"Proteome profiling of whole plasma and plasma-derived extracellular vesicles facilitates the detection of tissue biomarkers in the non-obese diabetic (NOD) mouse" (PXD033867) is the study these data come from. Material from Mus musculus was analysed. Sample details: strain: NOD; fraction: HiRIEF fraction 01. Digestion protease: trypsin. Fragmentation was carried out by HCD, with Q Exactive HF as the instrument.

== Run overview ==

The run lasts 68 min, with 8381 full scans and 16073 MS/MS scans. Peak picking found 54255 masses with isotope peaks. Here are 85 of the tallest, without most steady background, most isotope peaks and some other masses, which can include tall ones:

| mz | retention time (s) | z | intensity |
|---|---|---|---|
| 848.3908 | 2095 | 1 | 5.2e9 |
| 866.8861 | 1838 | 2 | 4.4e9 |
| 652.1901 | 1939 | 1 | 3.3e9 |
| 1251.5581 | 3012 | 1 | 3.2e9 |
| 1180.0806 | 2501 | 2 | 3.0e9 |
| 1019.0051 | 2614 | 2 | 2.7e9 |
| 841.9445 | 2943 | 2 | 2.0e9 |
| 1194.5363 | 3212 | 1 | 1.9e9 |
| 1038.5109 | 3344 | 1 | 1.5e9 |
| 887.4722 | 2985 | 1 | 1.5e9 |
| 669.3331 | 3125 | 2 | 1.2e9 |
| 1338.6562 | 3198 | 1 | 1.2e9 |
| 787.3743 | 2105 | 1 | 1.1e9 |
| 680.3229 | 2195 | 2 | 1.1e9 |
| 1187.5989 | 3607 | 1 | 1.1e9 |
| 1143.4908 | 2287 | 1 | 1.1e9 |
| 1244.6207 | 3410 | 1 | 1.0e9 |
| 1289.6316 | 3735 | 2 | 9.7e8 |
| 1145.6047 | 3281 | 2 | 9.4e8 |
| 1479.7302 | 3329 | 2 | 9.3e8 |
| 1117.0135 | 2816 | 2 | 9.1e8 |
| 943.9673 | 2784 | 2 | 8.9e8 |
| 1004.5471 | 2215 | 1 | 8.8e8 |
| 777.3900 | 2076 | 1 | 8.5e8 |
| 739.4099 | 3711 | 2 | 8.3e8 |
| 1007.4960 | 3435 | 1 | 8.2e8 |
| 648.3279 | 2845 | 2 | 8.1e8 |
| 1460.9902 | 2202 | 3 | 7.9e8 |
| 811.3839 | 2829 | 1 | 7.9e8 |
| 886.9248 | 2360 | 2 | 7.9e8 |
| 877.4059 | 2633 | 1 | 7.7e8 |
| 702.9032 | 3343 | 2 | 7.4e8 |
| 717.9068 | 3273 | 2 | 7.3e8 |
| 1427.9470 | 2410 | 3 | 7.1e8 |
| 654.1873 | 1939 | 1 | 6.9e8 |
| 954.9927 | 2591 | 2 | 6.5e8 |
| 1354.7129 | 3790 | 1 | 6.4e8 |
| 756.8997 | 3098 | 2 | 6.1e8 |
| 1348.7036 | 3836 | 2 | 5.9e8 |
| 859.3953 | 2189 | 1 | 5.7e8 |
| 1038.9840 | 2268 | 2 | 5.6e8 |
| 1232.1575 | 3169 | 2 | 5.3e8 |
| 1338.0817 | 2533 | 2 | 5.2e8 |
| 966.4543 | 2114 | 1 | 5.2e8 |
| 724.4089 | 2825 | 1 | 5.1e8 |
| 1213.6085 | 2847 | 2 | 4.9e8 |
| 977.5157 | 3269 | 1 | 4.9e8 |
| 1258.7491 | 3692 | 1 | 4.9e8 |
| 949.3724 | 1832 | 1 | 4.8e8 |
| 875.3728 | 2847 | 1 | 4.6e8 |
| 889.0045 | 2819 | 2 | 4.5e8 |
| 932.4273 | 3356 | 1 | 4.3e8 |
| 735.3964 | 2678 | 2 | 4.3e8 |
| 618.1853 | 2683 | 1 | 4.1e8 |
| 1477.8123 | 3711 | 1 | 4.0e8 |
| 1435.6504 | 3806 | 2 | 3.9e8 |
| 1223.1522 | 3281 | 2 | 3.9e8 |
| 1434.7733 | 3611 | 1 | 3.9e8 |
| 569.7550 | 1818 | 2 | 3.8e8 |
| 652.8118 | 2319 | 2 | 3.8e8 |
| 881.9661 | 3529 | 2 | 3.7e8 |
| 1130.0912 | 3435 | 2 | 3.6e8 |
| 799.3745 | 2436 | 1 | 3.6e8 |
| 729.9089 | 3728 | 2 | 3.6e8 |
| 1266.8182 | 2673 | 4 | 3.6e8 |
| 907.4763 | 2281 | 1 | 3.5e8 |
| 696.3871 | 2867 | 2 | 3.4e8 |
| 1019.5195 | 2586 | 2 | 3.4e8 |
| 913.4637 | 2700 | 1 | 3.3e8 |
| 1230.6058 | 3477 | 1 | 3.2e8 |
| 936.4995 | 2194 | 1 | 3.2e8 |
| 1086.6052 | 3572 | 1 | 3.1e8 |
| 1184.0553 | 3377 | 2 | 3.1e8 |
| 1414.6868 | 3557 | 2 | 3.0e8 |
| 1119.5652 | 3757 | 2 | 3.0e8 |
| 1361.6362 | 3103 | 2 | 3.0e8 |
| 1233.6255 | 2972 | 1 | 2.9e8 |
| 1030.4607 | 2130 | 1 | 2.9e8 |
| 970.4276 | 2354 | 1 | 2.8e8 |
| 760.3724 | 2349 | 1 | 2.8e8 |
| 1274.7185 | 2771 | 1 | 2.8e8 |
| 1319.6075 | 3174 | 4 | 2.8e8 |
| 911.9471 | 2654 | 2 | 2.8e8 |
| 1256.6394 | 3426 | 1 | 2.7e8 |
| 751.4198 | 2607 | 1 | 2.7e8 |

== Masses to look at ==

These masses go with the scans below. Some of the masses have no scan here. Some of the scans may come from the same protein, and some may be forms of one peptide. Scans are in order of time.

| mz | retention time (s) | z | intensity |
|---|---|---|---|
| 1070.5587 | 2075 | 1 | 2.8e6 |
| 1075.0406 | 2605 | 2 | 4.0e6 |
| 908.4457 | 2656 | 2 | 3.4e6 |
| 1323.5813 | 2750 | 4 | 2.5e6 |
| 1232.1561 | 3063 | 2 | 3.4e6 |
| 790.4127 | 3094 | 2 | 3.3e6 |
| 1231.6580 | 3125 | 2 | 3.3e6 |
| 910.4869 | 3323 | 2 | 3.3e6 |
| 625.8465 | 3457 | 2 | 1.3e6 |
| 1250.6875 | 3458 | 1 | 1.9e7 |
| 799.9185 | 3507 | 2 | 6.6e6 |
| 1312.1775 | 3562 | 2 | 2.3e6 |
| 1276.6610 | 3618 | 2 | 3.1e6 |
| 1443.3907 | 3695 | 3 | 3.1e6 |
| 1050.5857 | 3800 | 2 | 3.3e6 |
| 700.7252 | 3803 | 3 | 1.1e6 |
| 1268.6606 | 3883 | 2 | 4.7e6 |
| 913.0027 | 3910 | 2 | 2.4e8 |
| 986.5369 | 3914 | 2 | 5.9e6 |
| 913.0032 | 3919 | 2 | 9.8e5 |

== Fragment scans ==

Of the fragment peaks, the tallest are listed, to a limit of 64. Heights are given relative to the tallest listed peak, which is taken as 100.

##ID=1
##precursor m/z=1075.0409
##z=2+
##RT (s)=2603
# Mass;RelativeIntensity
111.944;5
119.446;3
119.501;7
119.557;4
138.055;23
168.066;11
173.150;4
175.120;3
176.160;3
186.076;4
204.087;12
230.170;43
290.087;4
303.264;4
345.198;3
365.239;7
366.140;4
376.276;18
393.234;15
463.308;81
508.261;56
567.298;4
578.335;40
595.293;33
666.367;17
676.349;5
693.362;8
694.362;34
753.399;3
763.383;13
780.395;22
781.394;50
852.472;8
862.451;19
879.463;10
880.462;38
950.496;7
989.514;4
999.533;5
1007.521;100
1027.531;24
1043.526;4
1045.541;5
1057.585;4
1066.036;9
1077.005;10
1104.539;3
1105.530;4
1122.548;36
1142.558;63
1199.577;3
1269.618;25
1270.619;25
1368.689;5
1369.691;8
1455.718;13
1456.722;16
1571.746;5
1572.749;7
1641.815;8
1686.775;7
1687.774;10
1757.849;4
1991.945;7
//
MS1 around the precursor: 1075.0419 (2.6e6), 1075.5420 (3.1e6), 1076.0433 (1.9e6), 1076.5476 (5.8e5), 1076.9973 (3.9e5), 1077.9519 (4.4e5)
Possible peptides:
- [TMT6plex]-YDSVSVFN[Deamidated]GAVSDDSK[TMT6plex] (99%)
Protein: Procollagen C-endopeptidase enhancer 1 (Pcolce, Q61398)
Assignments: whole tag (230.170); a1+ (365.239); y1+ (376.276); b1+ (393.234); y2+ (463.308); b2+ (508.261); a3+ (567.298); y3+ (578.335); b3+ (595.293); a4+ (666.367); b4-H2O+ (676.349); y4+ (693.362); b4+ (694.362); a5+ (753.399); b5-H2O+ (763.383); y5+ (780.395); b5+ (781.394); a6+ (852.472); b6-H2O+ (862.451); y6+ (879.463); b6+ (880.462); y7+ (950.496); y8-H2O+ (989.514); a7+ (999.533); y8+ (1007.521); b7+ (1027.531); precursor-H2O++ (1066.036); y9-H2O+ (1104.539); y9-NH3+ (1105.530); y9+ (1122.548); b8+ (1142.558); b9+ (1199.577); y10+ (1269.618); b10+ (1270.619); y11+ (1368.689); b11+ (1369.691); y12+ (1455.718); b12+ (1456.722); b13+ (1571.746); b13+ iso1 (1572.749); y14+ (1641.815); b14+ (1686.775); b14+ iso1 (1687.774)

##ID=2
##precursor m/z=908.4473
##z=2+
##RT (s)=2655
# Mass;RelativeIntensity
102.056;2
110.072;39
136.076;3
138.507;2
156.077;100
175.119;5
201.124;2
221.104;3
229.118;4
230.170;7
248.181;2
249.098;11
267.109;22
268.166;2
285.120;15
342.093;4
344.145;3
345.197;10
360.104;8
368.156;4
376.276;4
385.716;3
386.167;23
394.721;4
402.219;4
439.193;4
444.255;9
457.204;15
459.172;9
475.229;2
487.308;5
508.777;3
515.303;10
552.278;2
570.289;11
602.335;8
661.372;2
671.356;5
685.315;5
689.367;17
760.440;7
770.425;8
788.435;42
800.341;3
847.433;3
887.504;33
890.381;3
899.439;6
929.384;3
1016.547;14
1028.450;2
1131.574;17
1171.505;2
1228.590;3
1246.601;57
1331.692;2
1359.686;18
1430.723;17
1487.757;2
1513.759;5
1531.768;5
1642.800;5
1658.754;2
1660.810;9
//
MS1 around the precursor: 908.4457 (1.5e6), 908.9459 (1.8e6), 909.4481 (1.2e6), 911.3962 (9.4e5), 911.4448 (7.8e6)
Possible peptides:
- [TMT6plex]-DGLSSVVEDDLATEH (99%)
Protein: Extracellular serine/threonine protein kinase FAM20C (Fam20c, Q5MJS3)
Assignments: imm E (102.056); imm H (110.072); y1+ (156.077); internal LS (201.124); internal VE (229.118); whole tag (230.170); y2-H2O+ (267.109); y2+ (285.120); internal EDD-H2O (342.093); internal VED (344.145); b1+ (345.197); internal EDD (360.104); y3-H2O+ (368.156); y3+ (386.167); b2+ (402.219); y4-H2O+ (439.193); y4+ (457.204); internal VEDD (459.172); a3+ (487.308); b3+ (515.303); y5-H2O+ (552.278); y5+ (570.289); b4+ (602.335); a5+ (661.372); b5-H2O+ (671.356); y6+ (685.315); b5+ (689.367); a6+ (760.440); b6-H2O+ (770.425); b6+ (788.435); y7+ (800.341); b7+ (887.504); precursor-H2O++ (899.439); y8+ (929.384); b8+ (1016.547); y9+ (1028.450); b9+ (1131.574); b10-H2O+ (1228.590); b10+ (1246.601); a11+ (1331.692); b11+ (1359.686); b12+ (1430.723); b13-H2O+ (1513.759); b13+ (1531.768); b14-H2O+ (1642.800); b14+ (1660.810)

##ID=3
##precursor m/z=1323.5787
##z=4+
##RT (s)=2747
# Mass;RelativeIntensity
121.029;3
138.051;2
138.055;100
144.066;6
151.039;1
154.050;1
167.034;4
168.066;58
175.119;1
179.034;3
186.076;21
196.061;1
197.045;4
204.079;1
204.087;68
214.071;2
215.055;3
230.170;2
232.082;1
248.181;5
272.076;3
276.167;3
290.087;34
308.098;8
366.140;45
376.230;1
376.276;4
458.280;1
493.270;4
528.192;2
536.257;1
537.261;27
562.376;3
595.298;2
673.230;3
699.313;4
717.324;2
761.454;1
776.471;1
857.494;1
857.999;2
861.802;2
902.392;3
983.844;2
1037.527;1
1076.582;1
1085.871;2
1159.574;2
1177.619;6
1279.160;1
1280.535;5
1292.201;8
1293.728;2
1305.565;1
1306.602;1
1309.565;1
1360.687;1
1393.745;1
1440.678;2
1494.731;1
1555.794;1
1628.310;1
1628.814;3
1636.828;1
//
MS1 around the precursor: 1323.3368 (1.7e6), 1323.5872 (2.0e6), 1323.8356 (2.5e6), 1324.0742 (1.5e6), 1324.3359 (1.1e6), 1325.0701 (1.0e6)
Possible peptides:
- [TMT6plex]-EVHFFVNASDVDSVK[TMT6plex] plus an N-glycan near 3139 Da; its composition is open, taking the precursor as the M+1 isotope peak (90%)
Protein: Carboxypeptidase B2 (Cpb2, Q9JHH6)
Assignments: oxonium HexNAc fragment (138.055); oxonium HexNAc fragment (144.066); oxonium HexNAc-2H2O (168.066); oxonium HexNAc-H2O (186.076); oxonium HexNAc (204.087); whole tag (230.170); oxonium HexHexNAc (366.140); y1+ (376.276); b2+ (458.280); oxonium Hex2HexNAc (528.192); y3+ (562.376); y5+ (776.471); Y1++ (1177.619); Y2++ (1279.160)

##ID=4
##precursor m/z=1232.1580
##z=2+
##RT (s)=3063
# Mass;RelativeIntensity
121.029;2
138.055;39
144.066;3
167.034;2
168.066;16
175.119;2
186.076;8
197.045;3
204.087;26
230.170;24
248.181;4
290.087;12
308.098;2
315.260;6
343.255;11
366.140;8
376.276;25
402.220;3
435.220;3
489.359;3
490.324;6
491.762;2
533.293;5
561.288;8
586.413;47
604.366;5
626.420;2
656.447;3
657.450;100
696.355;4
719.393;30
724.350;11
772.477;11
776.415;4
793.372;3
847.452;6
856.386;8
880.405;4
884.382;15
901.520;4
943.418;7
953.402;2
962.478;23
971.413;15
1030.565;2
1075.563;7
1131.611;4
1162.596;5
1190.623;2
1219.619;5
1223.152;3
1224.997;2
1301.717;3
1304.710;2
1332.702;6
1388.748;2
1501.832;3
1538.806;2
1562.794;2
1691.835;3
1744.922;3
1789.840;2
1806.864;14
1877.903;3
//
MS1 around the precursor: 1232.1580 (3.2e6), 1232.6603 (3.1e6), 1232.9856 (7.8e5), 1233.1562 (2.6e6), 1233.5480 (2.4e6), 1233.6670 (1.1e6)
Possible peptides:
- [TMT6plex]-IFNN[Deamidated]GADLSGITEEN[Deamidated]APLK[TMT6plex] (99%)
Protein: Alpha-1-antitrypsin 1-2 (Serpina1b, P22599) (or a close relative)
Assignments: whole tag (230.170); a1+ (315.260); b1+ (343.255); y1+ (376.276); y2+ (489.359); b2+ (490.324); y3+ (586.413); b3+ (604.366); y4+ (657.450); b4+ (719.393); y5+ (772.477); b5+ (776.415); b6+ (847.452); y6+ (901.520); b7+ (962.478); y7+ (1030.565); b8+ (1075.563); y8+ (1131.611); b9+ (1162.596); b10+ (1219.619); precursor-H2O++ (1223.152); y10+ (1301.717); a11+ (1304.710); b11+ (1332.702); y11+ (1388.748); y12+ (1501.832); b13+ (1562.794); b14+ (1691.835); y15+ (1744.922); b15-NH3+ (1789.840); b15+ (1806.864); b16+ (1877.903)

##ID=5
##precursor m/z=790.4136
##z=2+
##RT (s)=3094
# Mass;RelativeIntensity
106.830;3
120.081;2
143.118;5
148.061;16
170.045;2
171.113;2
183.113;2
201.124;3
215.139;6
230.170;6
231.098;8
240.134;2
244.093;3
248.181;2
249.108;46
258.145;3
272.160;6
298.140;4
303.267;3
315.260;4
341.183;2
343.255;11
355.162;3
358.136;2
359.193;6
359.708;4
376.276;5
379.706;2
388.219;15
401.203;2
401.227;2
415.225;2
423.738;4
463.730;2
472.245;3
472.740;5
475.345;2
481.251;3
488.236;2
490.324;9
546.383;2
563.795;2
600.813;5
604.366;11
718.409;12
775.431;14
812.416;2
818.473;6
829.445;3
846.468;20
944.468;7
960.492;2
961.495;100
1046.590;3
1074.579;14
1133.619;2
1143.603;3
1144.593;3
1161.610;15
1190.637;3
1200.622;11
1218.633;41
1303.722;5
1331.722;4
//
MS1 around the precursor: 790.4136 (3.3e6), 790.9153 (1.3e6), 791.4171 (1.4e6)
Compared with scan 4, the neutral mass is about 883.49 Da lighter. The peaks in common include that scan's b1+, b2+ and b3+.
Possible peptides:
- [TMT6plex]-IFNNGADLSGITE (99%)
Protein: Alpha-1-antitrypsin 1-2 (Serpina1b, P22599) (or a close relative)
Assignments: imm F (120.081); internal GI-CO (143.118); y1+ (148.061); internal GI (171.113); internal LS-H2O (183.113); internal LS (201.124); internal IT (215.139); whole tag (230.170); y2-H2O+ (231.098); internal LSG-H2O (240.134); internal GAD (244.093); y2+ (249.108); internal LSG (258.145); internal GIT (272.160); a1+ (315.260); b1+ (343.255); internal NGAD (358.136); internal SGIT (359.193); y4-H2O+ (401.203); y5-H2O+ (488.236); b2+ (490.324); b3+ (604.366); b4+ (718.409); b5+ (775.431); a6+ (818.473); b6-NH3+ (829.445); b6+ (846.468); b7-NH3+ (944.468); b7+ (961.495); a8+ (1046.590); b8+ (1074.579); a9+ (1133.619); b9-H2O+ (1143.603); b9-NH3+ (1144.593); b9+ (1161.610); a10+ (1190.637); b10-H2O+ (1200.622); b10+ (1218.633); a11+ (1303.722); b11+ (1331.722)

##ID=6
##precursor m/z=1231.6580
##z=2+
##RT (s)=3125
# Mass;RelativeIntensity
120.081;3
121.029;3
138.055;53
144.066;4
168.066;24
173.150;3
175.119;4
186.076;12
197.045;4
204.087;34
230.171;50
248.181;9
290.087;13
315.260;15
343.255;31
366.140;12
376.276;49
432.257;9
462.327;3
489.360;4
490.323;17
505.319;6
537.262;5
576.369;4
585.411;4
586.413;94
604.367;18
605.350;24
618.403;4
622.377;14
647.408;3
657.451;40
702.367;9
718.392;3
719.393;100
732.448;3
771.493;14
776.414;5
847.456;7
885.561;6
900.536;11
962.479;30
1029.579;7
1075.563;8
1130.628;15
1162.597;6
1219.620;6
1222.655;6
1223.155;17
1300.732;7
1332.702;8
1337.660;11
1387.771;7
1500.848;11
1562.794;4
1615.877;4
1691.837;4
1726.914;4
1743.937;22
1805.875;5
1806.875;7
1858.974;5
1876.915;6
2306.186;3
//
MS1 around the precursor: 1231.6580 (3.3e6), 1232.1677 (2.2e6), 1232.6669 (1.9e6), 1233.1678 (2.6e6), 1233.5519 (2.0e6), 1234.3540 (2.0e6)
Compared with scan 4, this peptide measures about 1.00 Da lighter. The peaks in common include scan 4's b10+, b11+, b13+, b14+, y1+, y2+, y3+ and y4+. Moved by the same mass: that scan's b15+ to 1805.875, b16+ to 1876.915, y5+ to 771.493, y6+ to 900.536, y7+ to 1029.579.
Possible peptides:
- [TMT6plex]-IFNN[Deamidated]GADLSGITEENAPLK[TMT6plex] (90%)
Protein: Alpha-1-antitrypsin 1-2 (Serpina1b, P22599) (or a close relative)
Assignments: imm F (120.081); whole tag (230.171); a1+ (315.260); b1+ (343.255); y1+ (376.276); a2+ (462.327); y2+ (489.360); b2+ (490.323); a3+ (576.369); y3+ (586.413); b3+ (604.367); y4+ (657.451); b4-NH3+ (702.367); b4+ (719.393); y5+ (771.493); b5+ (776.414); b6+ (847.456); y6+ (900.536); b7+ (962.479); y7+ (1029.579); b8+ (1075.563); y8+ (1130.628); b9+ (1162.597); b10+ (1219.620); precursor-H2O++ (1222.655); precursor-NH3++ (1223.155); y10+ (1300.732); b11+ (1332.702); y11+ (1387.771); y12+ (1500.848); b13+ (1562.794); y13+ (1615.877); b14+ (1691.837); y15-NH3+ (1726.914); y15+ (1743.937); b15+ (1805.875); b15+ iso1 (1806.875); y16+ (1858.974); b16+ (1876.915)

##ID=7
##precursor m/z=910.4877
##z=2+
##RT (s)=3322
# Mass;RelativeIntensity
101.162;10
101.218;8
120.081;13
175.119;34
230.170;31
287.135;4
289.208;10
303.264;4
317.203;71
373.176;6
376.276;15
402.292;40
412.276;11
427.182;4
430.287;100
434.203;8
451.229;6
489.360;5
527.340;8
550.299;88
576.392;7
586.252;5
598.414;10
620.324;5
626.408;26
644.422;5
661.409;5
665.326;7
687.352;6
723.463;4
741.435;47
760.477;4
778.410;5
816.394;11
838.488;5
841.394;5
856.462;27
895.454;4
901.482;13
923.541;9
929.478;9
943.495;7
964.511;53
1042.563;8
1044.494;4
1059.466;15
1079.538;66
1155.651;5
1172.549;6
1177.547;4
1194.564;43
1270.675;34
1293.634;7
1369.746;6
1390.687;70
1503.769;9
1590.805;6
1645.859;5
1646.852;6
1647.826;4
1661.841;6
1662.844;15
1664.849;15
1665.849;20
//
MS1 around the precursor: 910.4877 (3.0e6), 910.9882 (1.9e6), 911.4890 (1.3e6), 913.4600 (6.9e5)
Possible peptides:
- [TMT6plex]-SLPVN[Deamidated]DSVLDVFER (99%)
Protein: Complement component C8 gamma chain (C8g, Q8VCG4)
Assignments: imm F (120.081); y1+ (175.119); whole tag (230.170); y2-NH3+ (287.135); a1+ (289.208); b1+ (317.203); a2+ (402.292); b2-H2O+ (412.276); internal PVN[Deamidated]D (427.182); b2+ (430.287); y3-NH3+ (434.203); y3+ (451.229); b3+ (527.340); y4+ (550.299); a4+ (598.414); b4+ (626.408); y5+ (665.326); b5+ (741.435); y6+ (778.410); b6+ (856.462); precursor-H2O++ (901.482); b7+ (943.495); y8+ (964.511); b8+ (1042.563); y9+ (1079.538); b9+ (1155.651); y10-NH3+ (1177.547); y10+ (1194.564); b10+ (1270.675); y11+ (1293.634); b11+ (1369.746); y12+ (1390.687); y13+ (1503.769); b13+ (1645.859); b13+ iso1 (1646.852)

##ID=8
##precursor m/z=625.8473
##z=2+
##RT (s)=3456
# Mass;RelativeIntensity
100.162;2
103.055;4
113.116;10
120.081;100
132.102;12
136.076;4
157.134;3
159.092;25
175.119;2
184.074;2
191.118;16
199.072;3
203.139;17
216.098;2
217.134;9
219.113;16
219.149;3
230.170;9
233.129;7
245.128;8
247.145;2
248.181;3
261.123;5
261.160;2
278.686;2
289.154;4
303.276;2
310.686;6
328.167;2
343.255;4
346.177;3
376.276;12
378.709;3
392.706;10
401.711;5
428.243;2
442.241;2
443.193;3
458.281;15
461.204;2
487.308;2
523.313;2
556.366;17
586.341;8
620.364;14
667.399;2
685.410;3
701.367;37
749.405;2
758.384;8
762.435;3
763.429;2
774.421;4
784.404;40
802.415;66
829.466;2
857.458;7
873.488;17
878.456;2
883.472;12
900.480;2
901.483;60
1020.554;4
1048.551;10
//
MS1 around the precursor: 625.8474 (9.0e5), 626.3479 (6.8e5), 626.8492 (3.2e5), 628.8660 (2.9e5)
Possible peptides:
- [TMT6plex]-LDQDTVFAL (99%)
Protein: Alpha-1-antitrypsin 1-2 (Serpina1b, P22599) (or a close relative)
Assignments: imm F (120.081); y1+ (132.102); internal FA-CO (191.118); y2+ (203.139); internal FA (219.113); internal VF-CO (219.149); whole tag (230.170); internal VF (247.145); b1+ (343.255); b2+ (458.281); b3+ (586.341); b4+ (701.367); a5+ (774.421); b5-H2O+ (784.404); b5+ (802.415); a6+ (873.488); b6-H2O+ (883.472); b6+ (901.483); a7+ (1020.554); b7+ (1048.551)

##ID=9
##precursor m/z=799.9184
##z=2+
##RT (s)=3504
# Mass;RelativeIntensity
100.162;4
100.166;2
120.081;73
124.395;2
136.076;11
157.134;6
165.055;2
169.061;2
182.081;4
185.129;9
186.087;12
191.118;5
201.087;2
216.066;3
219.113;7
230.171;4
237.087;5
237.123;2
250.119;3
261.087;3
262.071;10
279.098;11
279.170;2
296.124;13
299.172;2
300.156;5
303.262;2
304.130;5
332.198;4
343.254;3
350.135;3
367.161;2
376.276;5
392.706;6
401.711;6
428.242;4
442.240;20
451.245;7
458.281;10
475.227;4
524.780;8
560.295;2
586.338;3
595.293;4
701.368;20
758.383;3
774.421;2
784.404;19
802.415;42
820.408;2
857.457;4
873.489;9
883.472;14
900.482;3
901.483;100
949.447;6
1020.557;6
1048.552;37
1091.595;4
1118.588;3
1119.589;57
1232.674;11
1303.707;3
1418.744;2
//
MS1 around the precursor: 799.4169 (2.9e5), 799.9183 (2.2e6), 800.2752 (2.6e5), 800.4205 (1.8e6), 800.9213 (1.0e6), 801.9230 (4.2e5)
Against scan 8, the neutral mass is about 348.14 Da heavier. The peaks in common include that scan's b1+, b2+, b3+, b4+, b5+, b6+ and b7+.
Possible peptides:
- [TMT6plex]-LDQDTVFALANY (99%)
Protein: Alpha-1-antitrypsin 1-2 (Serpina1b, P22599) (or a close relative)
Assignments: imm F (120.081); imm Y (136.076); internal AL-CO (157.134); y1+ (182.081); internal AL (185.129); internal AN (186.087); internal FA-CO (191.118); internal FA (219.113); whole tag (230.171); y2-NH3+ (279.098); y2+ (296.124); internal LAN (299.172); internal FAL (332.198); b1+ (343.254); y3-NH3+ (350.135); y3+ (367.161); b2+ (458.281); b3+ (586.338); b4+ (701.368); a5+ (774.421); b5-H2O+ (784.404); b5+ (802.415); a6+ (873.489); b6-H2O+ (883.472); b6+ (901.483); a7+ (1020.557); b7+ (1048.552); a8+ (1091.595); b8+ (1119.589); b9+ (1232.674); b10+ (1303.707)

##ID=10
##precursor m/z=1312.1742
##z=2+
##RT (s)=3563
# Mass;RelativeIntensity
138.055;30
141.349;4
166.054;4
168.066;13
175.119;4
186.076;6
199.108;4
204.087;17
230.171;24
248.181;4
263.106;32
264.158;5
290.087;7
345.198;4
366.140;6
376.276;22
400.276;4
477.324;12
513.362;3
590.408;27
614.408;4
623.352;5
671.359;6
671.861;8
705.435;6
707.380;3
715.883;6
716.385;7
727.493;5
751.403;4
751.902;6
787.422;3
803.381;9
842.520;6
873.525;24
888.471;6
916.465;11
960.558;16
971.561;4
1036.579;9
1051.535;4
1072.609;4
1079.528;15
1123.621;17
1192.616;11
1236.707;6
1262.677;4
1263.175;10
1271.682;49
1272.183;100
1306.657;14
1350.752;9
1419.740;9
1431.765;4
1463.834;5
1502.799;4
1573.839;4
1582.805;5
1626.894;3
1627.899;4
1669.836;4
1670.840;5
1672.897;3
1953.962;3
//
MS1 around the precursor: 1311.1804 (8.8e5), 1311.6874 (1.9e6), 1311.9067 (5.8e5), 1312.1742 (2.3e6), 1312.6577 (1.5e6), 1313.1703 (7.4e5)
Possible peptides:
- [TMT6plex]-AVLTIDETGTEAAAATVFEAVPMS (85%)
- another sequence or form (15%)
Protein: Alpha-1-antitrypsin 1-2 (Serpina1b, P22599)
Assignments: whole tag (230.171); b2+ (400.276); b3+ (513.362); b4+ (614.408); b5+ (727.493); b6+ (842.520); b7+ (971.561); b8+ (1072.609)

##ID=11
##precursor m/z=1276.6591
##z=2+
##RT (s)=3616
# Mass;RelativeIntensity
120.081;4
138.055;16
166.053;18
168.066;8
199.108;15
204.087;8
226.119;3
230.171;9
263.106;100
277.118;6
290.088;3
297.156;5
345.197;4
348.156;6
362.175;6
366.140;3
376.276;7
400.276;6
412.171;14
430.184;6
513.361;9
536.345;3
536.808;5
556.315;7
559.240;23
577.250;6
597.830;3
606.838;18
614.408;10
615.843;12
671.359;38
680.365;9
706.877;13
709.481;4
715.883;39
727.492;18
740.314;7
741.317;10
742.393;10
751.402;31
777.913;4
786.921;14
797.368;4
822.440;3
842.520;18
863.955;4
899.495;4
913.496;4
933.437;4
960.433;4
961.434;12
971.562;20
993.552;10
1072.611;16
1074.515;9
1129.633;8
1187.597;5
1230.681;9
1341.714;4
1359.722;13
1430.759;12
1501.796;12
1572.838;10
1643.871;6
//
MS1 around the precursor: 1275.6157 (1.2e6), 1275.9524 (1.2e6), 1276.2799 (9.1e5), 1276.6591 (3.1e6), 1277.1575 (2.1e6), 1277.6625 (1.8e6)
Compared with scan 10, this peptide measures about 71.03 Da lighter. Shared peaks include that scan's b2+, b3+, b4+, b5+, b6+, b7+ and b8+.
Possible peptides:
- [TMT6plex]-AVLTIDETGTEAAAATVFEAVPM[Oxidation] (85%)
- [TMT6plex]-AVLTIDETGTEAAAATVFEAVP[Oxidation]M (15%)
These differ only in where the modification sits.
Protein: Alpha-1-antitrypsin 1-2 (Serpina1b, P22599)
Assignments (best match): imm F (120.081); y1+ (166.053); y2-CH4SO+ (199.108); whole tag (230.171); y2+ (263.106); internal FE (277.118); internal FEA (348.156); y3+ (362.175); b2+ (400.276); b3+ (513.361); b4+ (614.408); b5-H2O+ (709.481); b5+ (727.492); b6+ (842.520); b7+ (971.562); b8+ (1072.611); b9+ (1129.633); b10+ (1230.681); b11-H2O+ (1341.714); b11+ (1359.722); b12+ (1430.759); b13+ (1501.796); b14+ (1572.838); b15+ (1643.871)

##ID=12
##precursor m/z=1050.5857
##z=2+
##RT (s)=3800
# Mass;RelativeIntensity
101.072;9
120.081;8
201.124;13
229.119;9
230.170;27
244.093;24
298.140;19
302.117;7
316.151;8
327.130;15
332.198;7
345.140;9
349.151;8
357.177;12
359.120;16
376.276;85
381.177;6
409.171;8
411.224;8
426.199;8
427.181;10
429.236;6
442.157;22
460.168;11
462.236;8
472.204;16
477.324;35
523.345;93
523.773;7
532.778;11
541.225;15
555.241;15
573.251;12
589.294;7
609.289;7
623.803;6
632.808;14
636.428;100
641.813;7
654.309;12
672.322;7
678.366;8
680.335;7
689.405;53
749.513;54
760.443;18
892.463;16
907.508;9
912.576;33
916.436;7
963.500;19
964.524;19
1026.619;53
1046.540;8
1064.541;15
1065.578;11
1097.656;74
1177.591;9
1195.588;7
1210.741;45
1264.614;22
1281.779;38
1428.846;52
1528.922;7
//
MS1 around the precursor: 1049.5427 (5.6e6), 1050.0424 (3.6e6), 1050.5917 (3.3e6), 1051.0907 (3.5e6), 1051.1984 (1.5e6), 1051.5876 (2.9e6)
Possible peptides:
- LDQDTVFALANYILFK[TMT6plex] (99%)
Protein: Alpha-1-antitrypsin 1-2 (Serpina1b, P22599) (or a close relative)
Assignments: imm Q (101.072); imm F (120.081); a2+ (201.124); b2+ (229.119); whole tag (230.170); internal DQ (244.093); internal DTV-H2O (298.140); internal DTV (316.151); internal QDT-H2O (327.130); internal FAL (332.198); internal QDT (345.140); internal ANY (349.151); b3+ (357.177); internal DQD (359.120); y1+ (376.276); internal DQDT (460.168); internal LANY (462.236); b4+ (472.204); y2+ (523.345); b5-H2O+ (555.241); b5+ (573.251); y3+ (636.428); b6-H2O+ (654.309); b6+ (672.322); y4+ (749.513); y5+ (912.576); y6+ (1026.619); y7+ (1097.656); y8+ (1210.741); y9+ (1281.779); y10+ (1428.846)

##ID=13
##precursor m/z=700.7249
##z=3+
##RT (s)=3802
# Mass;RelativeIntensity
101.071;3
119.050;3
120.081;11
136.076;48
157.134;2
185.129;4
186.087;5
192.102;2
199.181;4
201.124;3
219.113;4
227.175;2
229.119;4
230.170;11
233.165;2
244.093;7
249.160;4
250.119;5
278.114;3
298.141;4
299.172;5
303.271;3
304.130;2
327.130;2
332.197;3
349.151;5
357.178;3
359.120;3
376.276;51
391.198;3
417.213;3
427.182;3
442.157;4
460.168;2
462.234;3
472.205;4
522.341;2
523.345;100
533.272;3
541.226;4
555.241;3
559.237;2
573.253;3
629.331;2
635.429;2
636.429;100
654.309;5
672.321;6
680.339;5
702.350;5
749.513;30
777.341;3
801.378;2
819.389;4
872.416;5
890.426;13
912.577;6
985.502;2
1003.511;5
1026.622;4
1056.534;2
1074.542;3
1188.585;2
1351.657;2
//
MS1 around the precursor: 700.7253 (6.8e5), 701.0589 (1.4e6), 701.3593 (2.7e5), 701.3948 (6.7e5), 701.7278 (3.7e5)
The same neutral mass as scan 12, at another charge and at about the same time. The peaks in common include scan 12's b5+, b6+, y1+, y2+, y3+, y4+, y5+ and y6+.
Possible peptides:
- LDQDTVFALANYILFK[TMT6plex] (99%)
Protein: Alpha-1-antitrypsin 1-2 (Serpina1b, P22599) (or a close relative)
Assignments: imm Q (101.071); imm F (120.081); imm Y (136.076); internal AL-CO (157.134); internal AL (185.129); internal AN (186.087); internal IL-CO (199.181); a2+ (201.124); internal FA (219.113); internal IL (227.175); b2+ (229.119); whole tag (230.170); internal DQ (244.093); internal NY-CO (250.119); internal NY (278.114); internal LAN (299.172); internal FAL (332.197); internal ANY (349.151); b3+ (357.178); internal DQD (359.120); y1+ (376.276); internal NYI (391.198); internal DQDT (460.168); internal LANY (462.234); b4+ (472.205); y2+ (523.345); b5-H2O+ (555.241); b5+ (573.253); y3+ (636.429); b6-H2O+ (654.309); b6+ (672.321); y4+ (749.513); b7-H2O+ (801.378); b7+ (819.389); b8-H2O+ (872.416); b8+ (890.426); y5+ (912.577); b9-H2O+ (985.502); b9+ (1003.511); y6+ (1026.622); b10-H2O+ (1056.534); b10+ (1074.542); b11+ (1188.585); b12+ (1351.657)

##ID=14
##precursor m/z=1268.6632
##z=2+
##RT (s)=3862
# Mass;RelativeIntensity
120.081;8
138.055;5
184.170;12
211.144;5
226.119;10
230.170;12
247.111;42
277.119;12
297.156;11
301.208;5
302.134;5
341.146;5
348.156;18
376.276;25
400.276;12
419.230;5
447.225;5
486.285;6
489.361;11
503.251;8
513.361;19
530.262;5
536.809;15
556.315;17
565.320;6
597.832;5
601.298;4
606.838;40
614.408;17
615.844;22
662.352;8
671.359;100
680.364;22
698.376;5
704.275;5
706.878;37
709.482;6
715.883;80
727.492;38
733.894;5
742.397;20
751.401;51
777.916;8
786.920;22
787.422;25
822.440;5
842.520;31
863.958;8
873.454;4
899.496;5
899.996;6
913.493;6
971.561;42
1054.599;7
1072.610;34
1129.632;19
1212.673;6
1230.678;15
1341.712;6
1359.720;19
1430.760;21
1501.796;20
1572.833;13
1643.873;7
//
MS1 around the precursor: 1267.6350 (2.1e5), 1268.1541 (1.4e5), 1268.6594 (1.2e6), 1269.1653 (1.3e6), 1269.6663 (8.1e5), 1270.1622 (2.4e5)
Against scan 11, the neutral mass is about 15.99 Da lighter. Recurring here: scan 11's b8+, b9+, b10+, b11+, b12+, b13+, b14+ and b15+. Shifted by that mass: that scan's y2+ to 247.111.
Possible peptides:
- [TMT6plex]-AVLTIDETGTEAAAATVFEAVPM (99%)
Protein: Alpha-1-antitrypsin 1-2 (Serpina1b, P22599)
Assignments: imm F (120.081); whole tag (230.170); y2+ (247.111); b1+ (301.208); internal TEA (302.134); internal FEA (348.156); b2+ (400.276); internal ATVF (419.230); internal VFEA (447.225); b3+ (513.361); b4+ (614.408); b5-H2O+ (709.482); b5+ (727.492); b6+ (842.520); b7+ (971.561); b8-H2O+ (1054.599); b8+ (1072.610); b9+ (1129.632); b10-H2O+ (1212.673); b10+ (1230.678); b11-H2O+ (1341.712); b11+ (1359.720); b12+ (1430.760); b13+ (1501.796); b14+ (1572.833); b15+ (1643.873)

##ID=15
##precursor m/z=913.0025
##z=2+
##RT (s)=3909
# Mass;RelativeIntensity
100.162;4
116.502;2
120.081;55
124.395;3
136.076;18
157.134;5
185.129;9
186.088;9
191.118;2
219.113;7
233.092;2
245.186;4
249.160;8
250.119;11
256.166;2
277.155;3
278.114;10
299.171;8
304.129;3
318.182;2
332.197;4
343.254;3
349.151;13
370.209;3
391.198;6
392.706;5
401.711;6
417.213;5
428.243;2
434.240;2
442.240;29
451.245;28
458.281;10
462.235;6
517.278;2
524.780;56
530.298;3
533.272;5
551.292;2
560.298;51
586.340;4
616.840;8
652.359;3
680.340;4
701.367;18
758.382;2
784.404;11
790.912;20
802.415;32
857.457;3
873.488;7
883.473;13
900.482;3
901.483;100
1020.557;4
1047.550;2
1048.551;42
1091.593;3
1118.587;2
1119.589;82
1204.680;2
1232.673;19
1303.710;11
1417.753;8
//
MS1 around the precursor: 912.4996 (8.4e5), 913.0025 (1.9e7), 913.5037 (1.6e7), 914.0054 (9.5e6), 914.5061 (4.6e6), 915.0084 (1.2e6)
Compared with scan 9, this peptide measures about 226.17 Da heavier. Shared peaks include that scan's b3+, b4+, b5+, b6+, b7+, b8+, b9+ and b10+.
Possible peptides:
- [TMT6plex]-LDQDTVFALANYIL (99%)
Protein: Alpha-1-antitrypsin 1-2 (Serpina1b, P22599) (or a close relative)
Assignments: imm F (120.081); imm Y (136.076); internal AL-CO (157.134); internal AL (185.129); internal AN (186.088); internal FA-CO (191.118); internal FA (219.113); y2+ (245.186); internal YI-CO (249.160); internal NY-CO (250.119); internal ALA (256.166); internal YI (277.155); internal NY (278.114); internal LAN (299.171); internal VFA (318.182); internal FAL (332.197); b1+ (343.254); internal ANY (349.151); internal ALAN (370.209); internal NYI (391.198); b2+ (458.281); internal LANY (462.235); b3+ (586.340); b4+ (701.367); b5-H2O+ (784.404); b5+ (802.415); a6+ (873.488); b6-H2O+ (883.473); b6+ (901.483); a7+ (1020.557); b7+ (1048.551); a8+ (1091.593); b8+ (1119.589); a9+ (1204.680); b9+ (1232.673); b10+ (1303.710); b11+ (1417.753)

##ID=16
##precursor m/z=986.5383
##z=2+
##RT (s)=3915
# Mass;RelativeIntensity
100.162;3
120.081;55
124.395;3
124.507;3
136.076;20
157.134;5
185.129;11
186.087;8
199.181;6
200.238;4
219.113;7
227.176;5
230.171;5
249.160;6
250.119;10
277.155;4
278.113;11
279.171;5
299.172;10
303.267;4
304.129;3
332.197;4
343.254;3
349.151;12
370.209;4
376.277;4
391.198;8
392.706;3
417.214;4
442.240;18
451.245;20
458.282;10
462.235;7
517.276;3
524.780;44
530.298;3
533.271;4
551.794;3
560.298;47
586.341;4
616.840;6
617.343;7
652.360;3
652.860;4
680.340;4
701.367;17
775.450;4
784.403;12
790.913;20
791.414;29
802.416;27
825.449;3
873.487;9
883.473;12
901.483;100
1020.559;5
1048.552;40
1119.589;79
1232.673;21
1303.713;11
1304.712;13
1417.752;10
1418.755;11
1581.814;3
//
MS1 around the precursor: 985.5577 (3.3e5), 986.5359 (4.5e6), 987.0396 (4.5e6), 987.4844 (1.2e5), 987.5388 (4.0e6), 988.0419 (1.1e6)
Relative to scan 15, this peptide measures about 147.07 Da heavier. Recurring here: that scan's b4+, b5+, b6+, b7+, b8+, b9+, b10+ and b11+.
Possible peptides:
- [TMT6plex]-LDQDTVFALANYILF (99%)
Protein: Alpha-1-antitrypsin 1-2 (Serpina1b, P22599) (or a close relative)
Assignments: imm F (120.081); imm Y (136.076); internal AL-CO (157.134); internal AL (185.129); internal AN (186.087); internal IL-CO (199.181); internal FA (219.113); internal IL (227.176); whole tag (230.171); internal YI-CO (249.160); internal NY-CO (250.119); internal YI (277.155); internal NY (278.113); y2+ (279.171); internal LAN (299.172); internal FAL (332.197); b1+ (343.254); internal ANY (349.151); internal ALAN (370.209); internal NYI (391.198); b2+ (458.282); internal LANY (462.235); b3+ (586.341); b4+ (701.367); b5-H2O+ (784.403); b5+ (802.416); a6+ (873.487); b6-H2O+ (883.473); b6+ (901.483); a7+ (1020.559); b7+ (1048.552); b8+ (1119.589); b9+ (1232.673); b10+ (1303.713); b10+ iso1 (1304.712); b11+ (1417.752); b11+ iso1 (1418.755)

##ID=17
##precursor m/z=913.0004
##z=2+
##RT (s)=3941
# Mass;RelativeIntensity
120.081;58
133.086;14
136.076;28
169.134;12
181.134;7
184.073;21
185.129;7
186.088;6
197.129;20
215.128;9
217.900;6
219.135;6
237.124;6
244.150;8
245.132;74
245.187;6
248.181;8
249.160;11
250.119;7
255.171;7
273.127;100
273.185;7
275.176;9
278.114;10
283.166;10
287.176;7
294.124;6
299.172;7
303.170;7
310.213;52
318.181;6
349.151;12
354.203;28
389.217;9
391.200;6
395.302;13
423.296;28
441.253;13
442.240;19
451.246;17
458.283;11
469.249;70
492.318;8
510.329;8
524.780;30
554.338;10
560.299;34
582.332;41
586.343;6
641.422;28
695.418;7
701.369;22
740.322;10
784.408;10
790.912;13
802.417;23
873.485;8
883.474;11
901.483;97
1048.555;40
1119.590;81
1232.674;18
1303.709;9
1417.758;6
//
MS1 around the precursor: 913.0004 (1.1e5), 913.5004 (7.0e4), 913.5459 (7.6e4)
The same precursor as scan 15. Recurring here: scan 15's b5+, b6+, b7+, b8+, b9+, b10+, b11+ and y2+.
Possible peptides:
- [TMT6plex]-LDQDTVFALANYIL (99%)
Protein: Alpha-1-antitrypsin 1-2 (Serpina1b, P22599) (or a close relative)
Assignments: imm F (120.081); imm Y (136.076); y2+ (245.187); internal LAN (299.172); internal VFA (318.181); internal ANY (349.151); internal NYI (391.200); b2+ (458.283); b3+ (586.343); b4+ (701.369); b5-H2O+ (784.408); b5+ (802.417); a6+ (873.485); b6-H2O+ (883.474); b6+ (901.483); b7+ (1048.555); b8+ (1119.590); b9+ (1232.674); b10+ (1303.709); b11+ (1417.758)

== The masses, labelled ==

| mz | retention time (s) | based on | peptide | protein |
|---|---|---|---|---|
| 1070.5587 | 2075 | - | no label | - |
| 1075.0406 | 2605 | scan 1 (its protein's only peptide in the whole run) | [TMT6plex]-YDSVSVFN[Deamidated]GAVSDDSK[TMT6plex] | Pcolce (rests on one peptide) |
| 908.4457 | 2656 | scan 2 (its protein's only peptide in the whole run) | [TMT6plex]-DGLSSVVEDDLATEH | Fam20c (rests on one peptide) |
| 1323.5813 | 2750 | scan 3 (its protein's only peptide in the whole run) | [TMT6plex]-EVHFFVNASDVDSVK[TMT6plex] with an N-glycan of about 3139 Da, composition not settled, taking the precursor as the M+1 isotope peak | Cpb2 (rests on one peptide) |
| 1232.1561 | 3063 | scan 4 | [TMT6plex]-IFNN[Deamidated]GADLSGITEEN[Deamidated]APLK[TMT6plex] | Serpina1b (or a close relative) |
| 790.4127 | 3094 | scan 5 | [TMT6plex]-IFNNGADLSGITE | Serpina1b (or a close relative) |
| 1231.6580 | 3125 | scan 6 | [TMT6plex]-IFNN[Deamidated]GADLSGITEENAPLK[TMT6plex] | Serpina1b (or a close relative) |
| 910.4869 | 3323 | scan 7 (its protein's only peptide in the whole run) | [TMT6plex]-SLPVN[Deamidated]DSVLDVFER | C8g (rests on one peptide) |
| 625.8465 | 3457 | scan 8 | [TMT6plex]-LDQDTVFAL | Serpina1b (or a close relative) |
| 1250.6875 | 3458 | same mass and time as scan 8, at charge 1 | [TMT6plex]-LDQDTVFAL | Serpina1b (or a close relative) |
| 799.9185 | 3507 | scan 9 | [TMT6plex]-LDQDTVFALANY | Serpina1b (or a close relative) |
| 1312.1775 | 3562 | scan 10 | [TMT6plex]-AVLTIDETGTEAAAATVFEAVPMS | Serpina1b |
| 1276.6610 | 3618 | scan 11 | [TMT6plex]-AVLTIDETGTEAAAATVFEAVPM[Oxidation] (site uncertain) | Serpina1b |
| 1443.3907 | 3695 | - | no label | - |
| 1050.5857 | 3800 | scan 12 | LDQDTVFALANYILFK[TMT6plex] | Serpina1b (or a close relative) |
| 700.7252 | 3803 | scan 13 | LDQDTVFALANYILFK[TMT6plex] | Serpina1b (or a close relative) |
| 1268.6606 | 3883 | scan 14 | [TMT6plex]-AVLTIDETGTEAAAATVFEAVPM | Serpina1b |
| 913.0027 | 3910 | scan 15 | [TMT6plex]-LDQDTVFALANYIL | Serpina1b (or a close relative) |
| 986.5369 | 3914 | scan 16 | [TMT6plex]-LDQDTVFALANYILF | Serpina1b (or a close relative) |
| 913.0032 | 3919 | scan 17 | [TMT6plex]-LDQDTVFALANYIL | Serpina1b (or a close relative) |

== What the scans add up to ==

- Scans 4, 5, 6, 8, 9, 10, 11, 12, 13, 14, 15, 16 and 17: 9 peptides of Alpha-1-antitrypsin 1-2 (Serpina1b, P22599). These scans cover residues 194-209, 329-347 and 355-378 of its 413 residues. 7 of the peptides could also come from a close relative.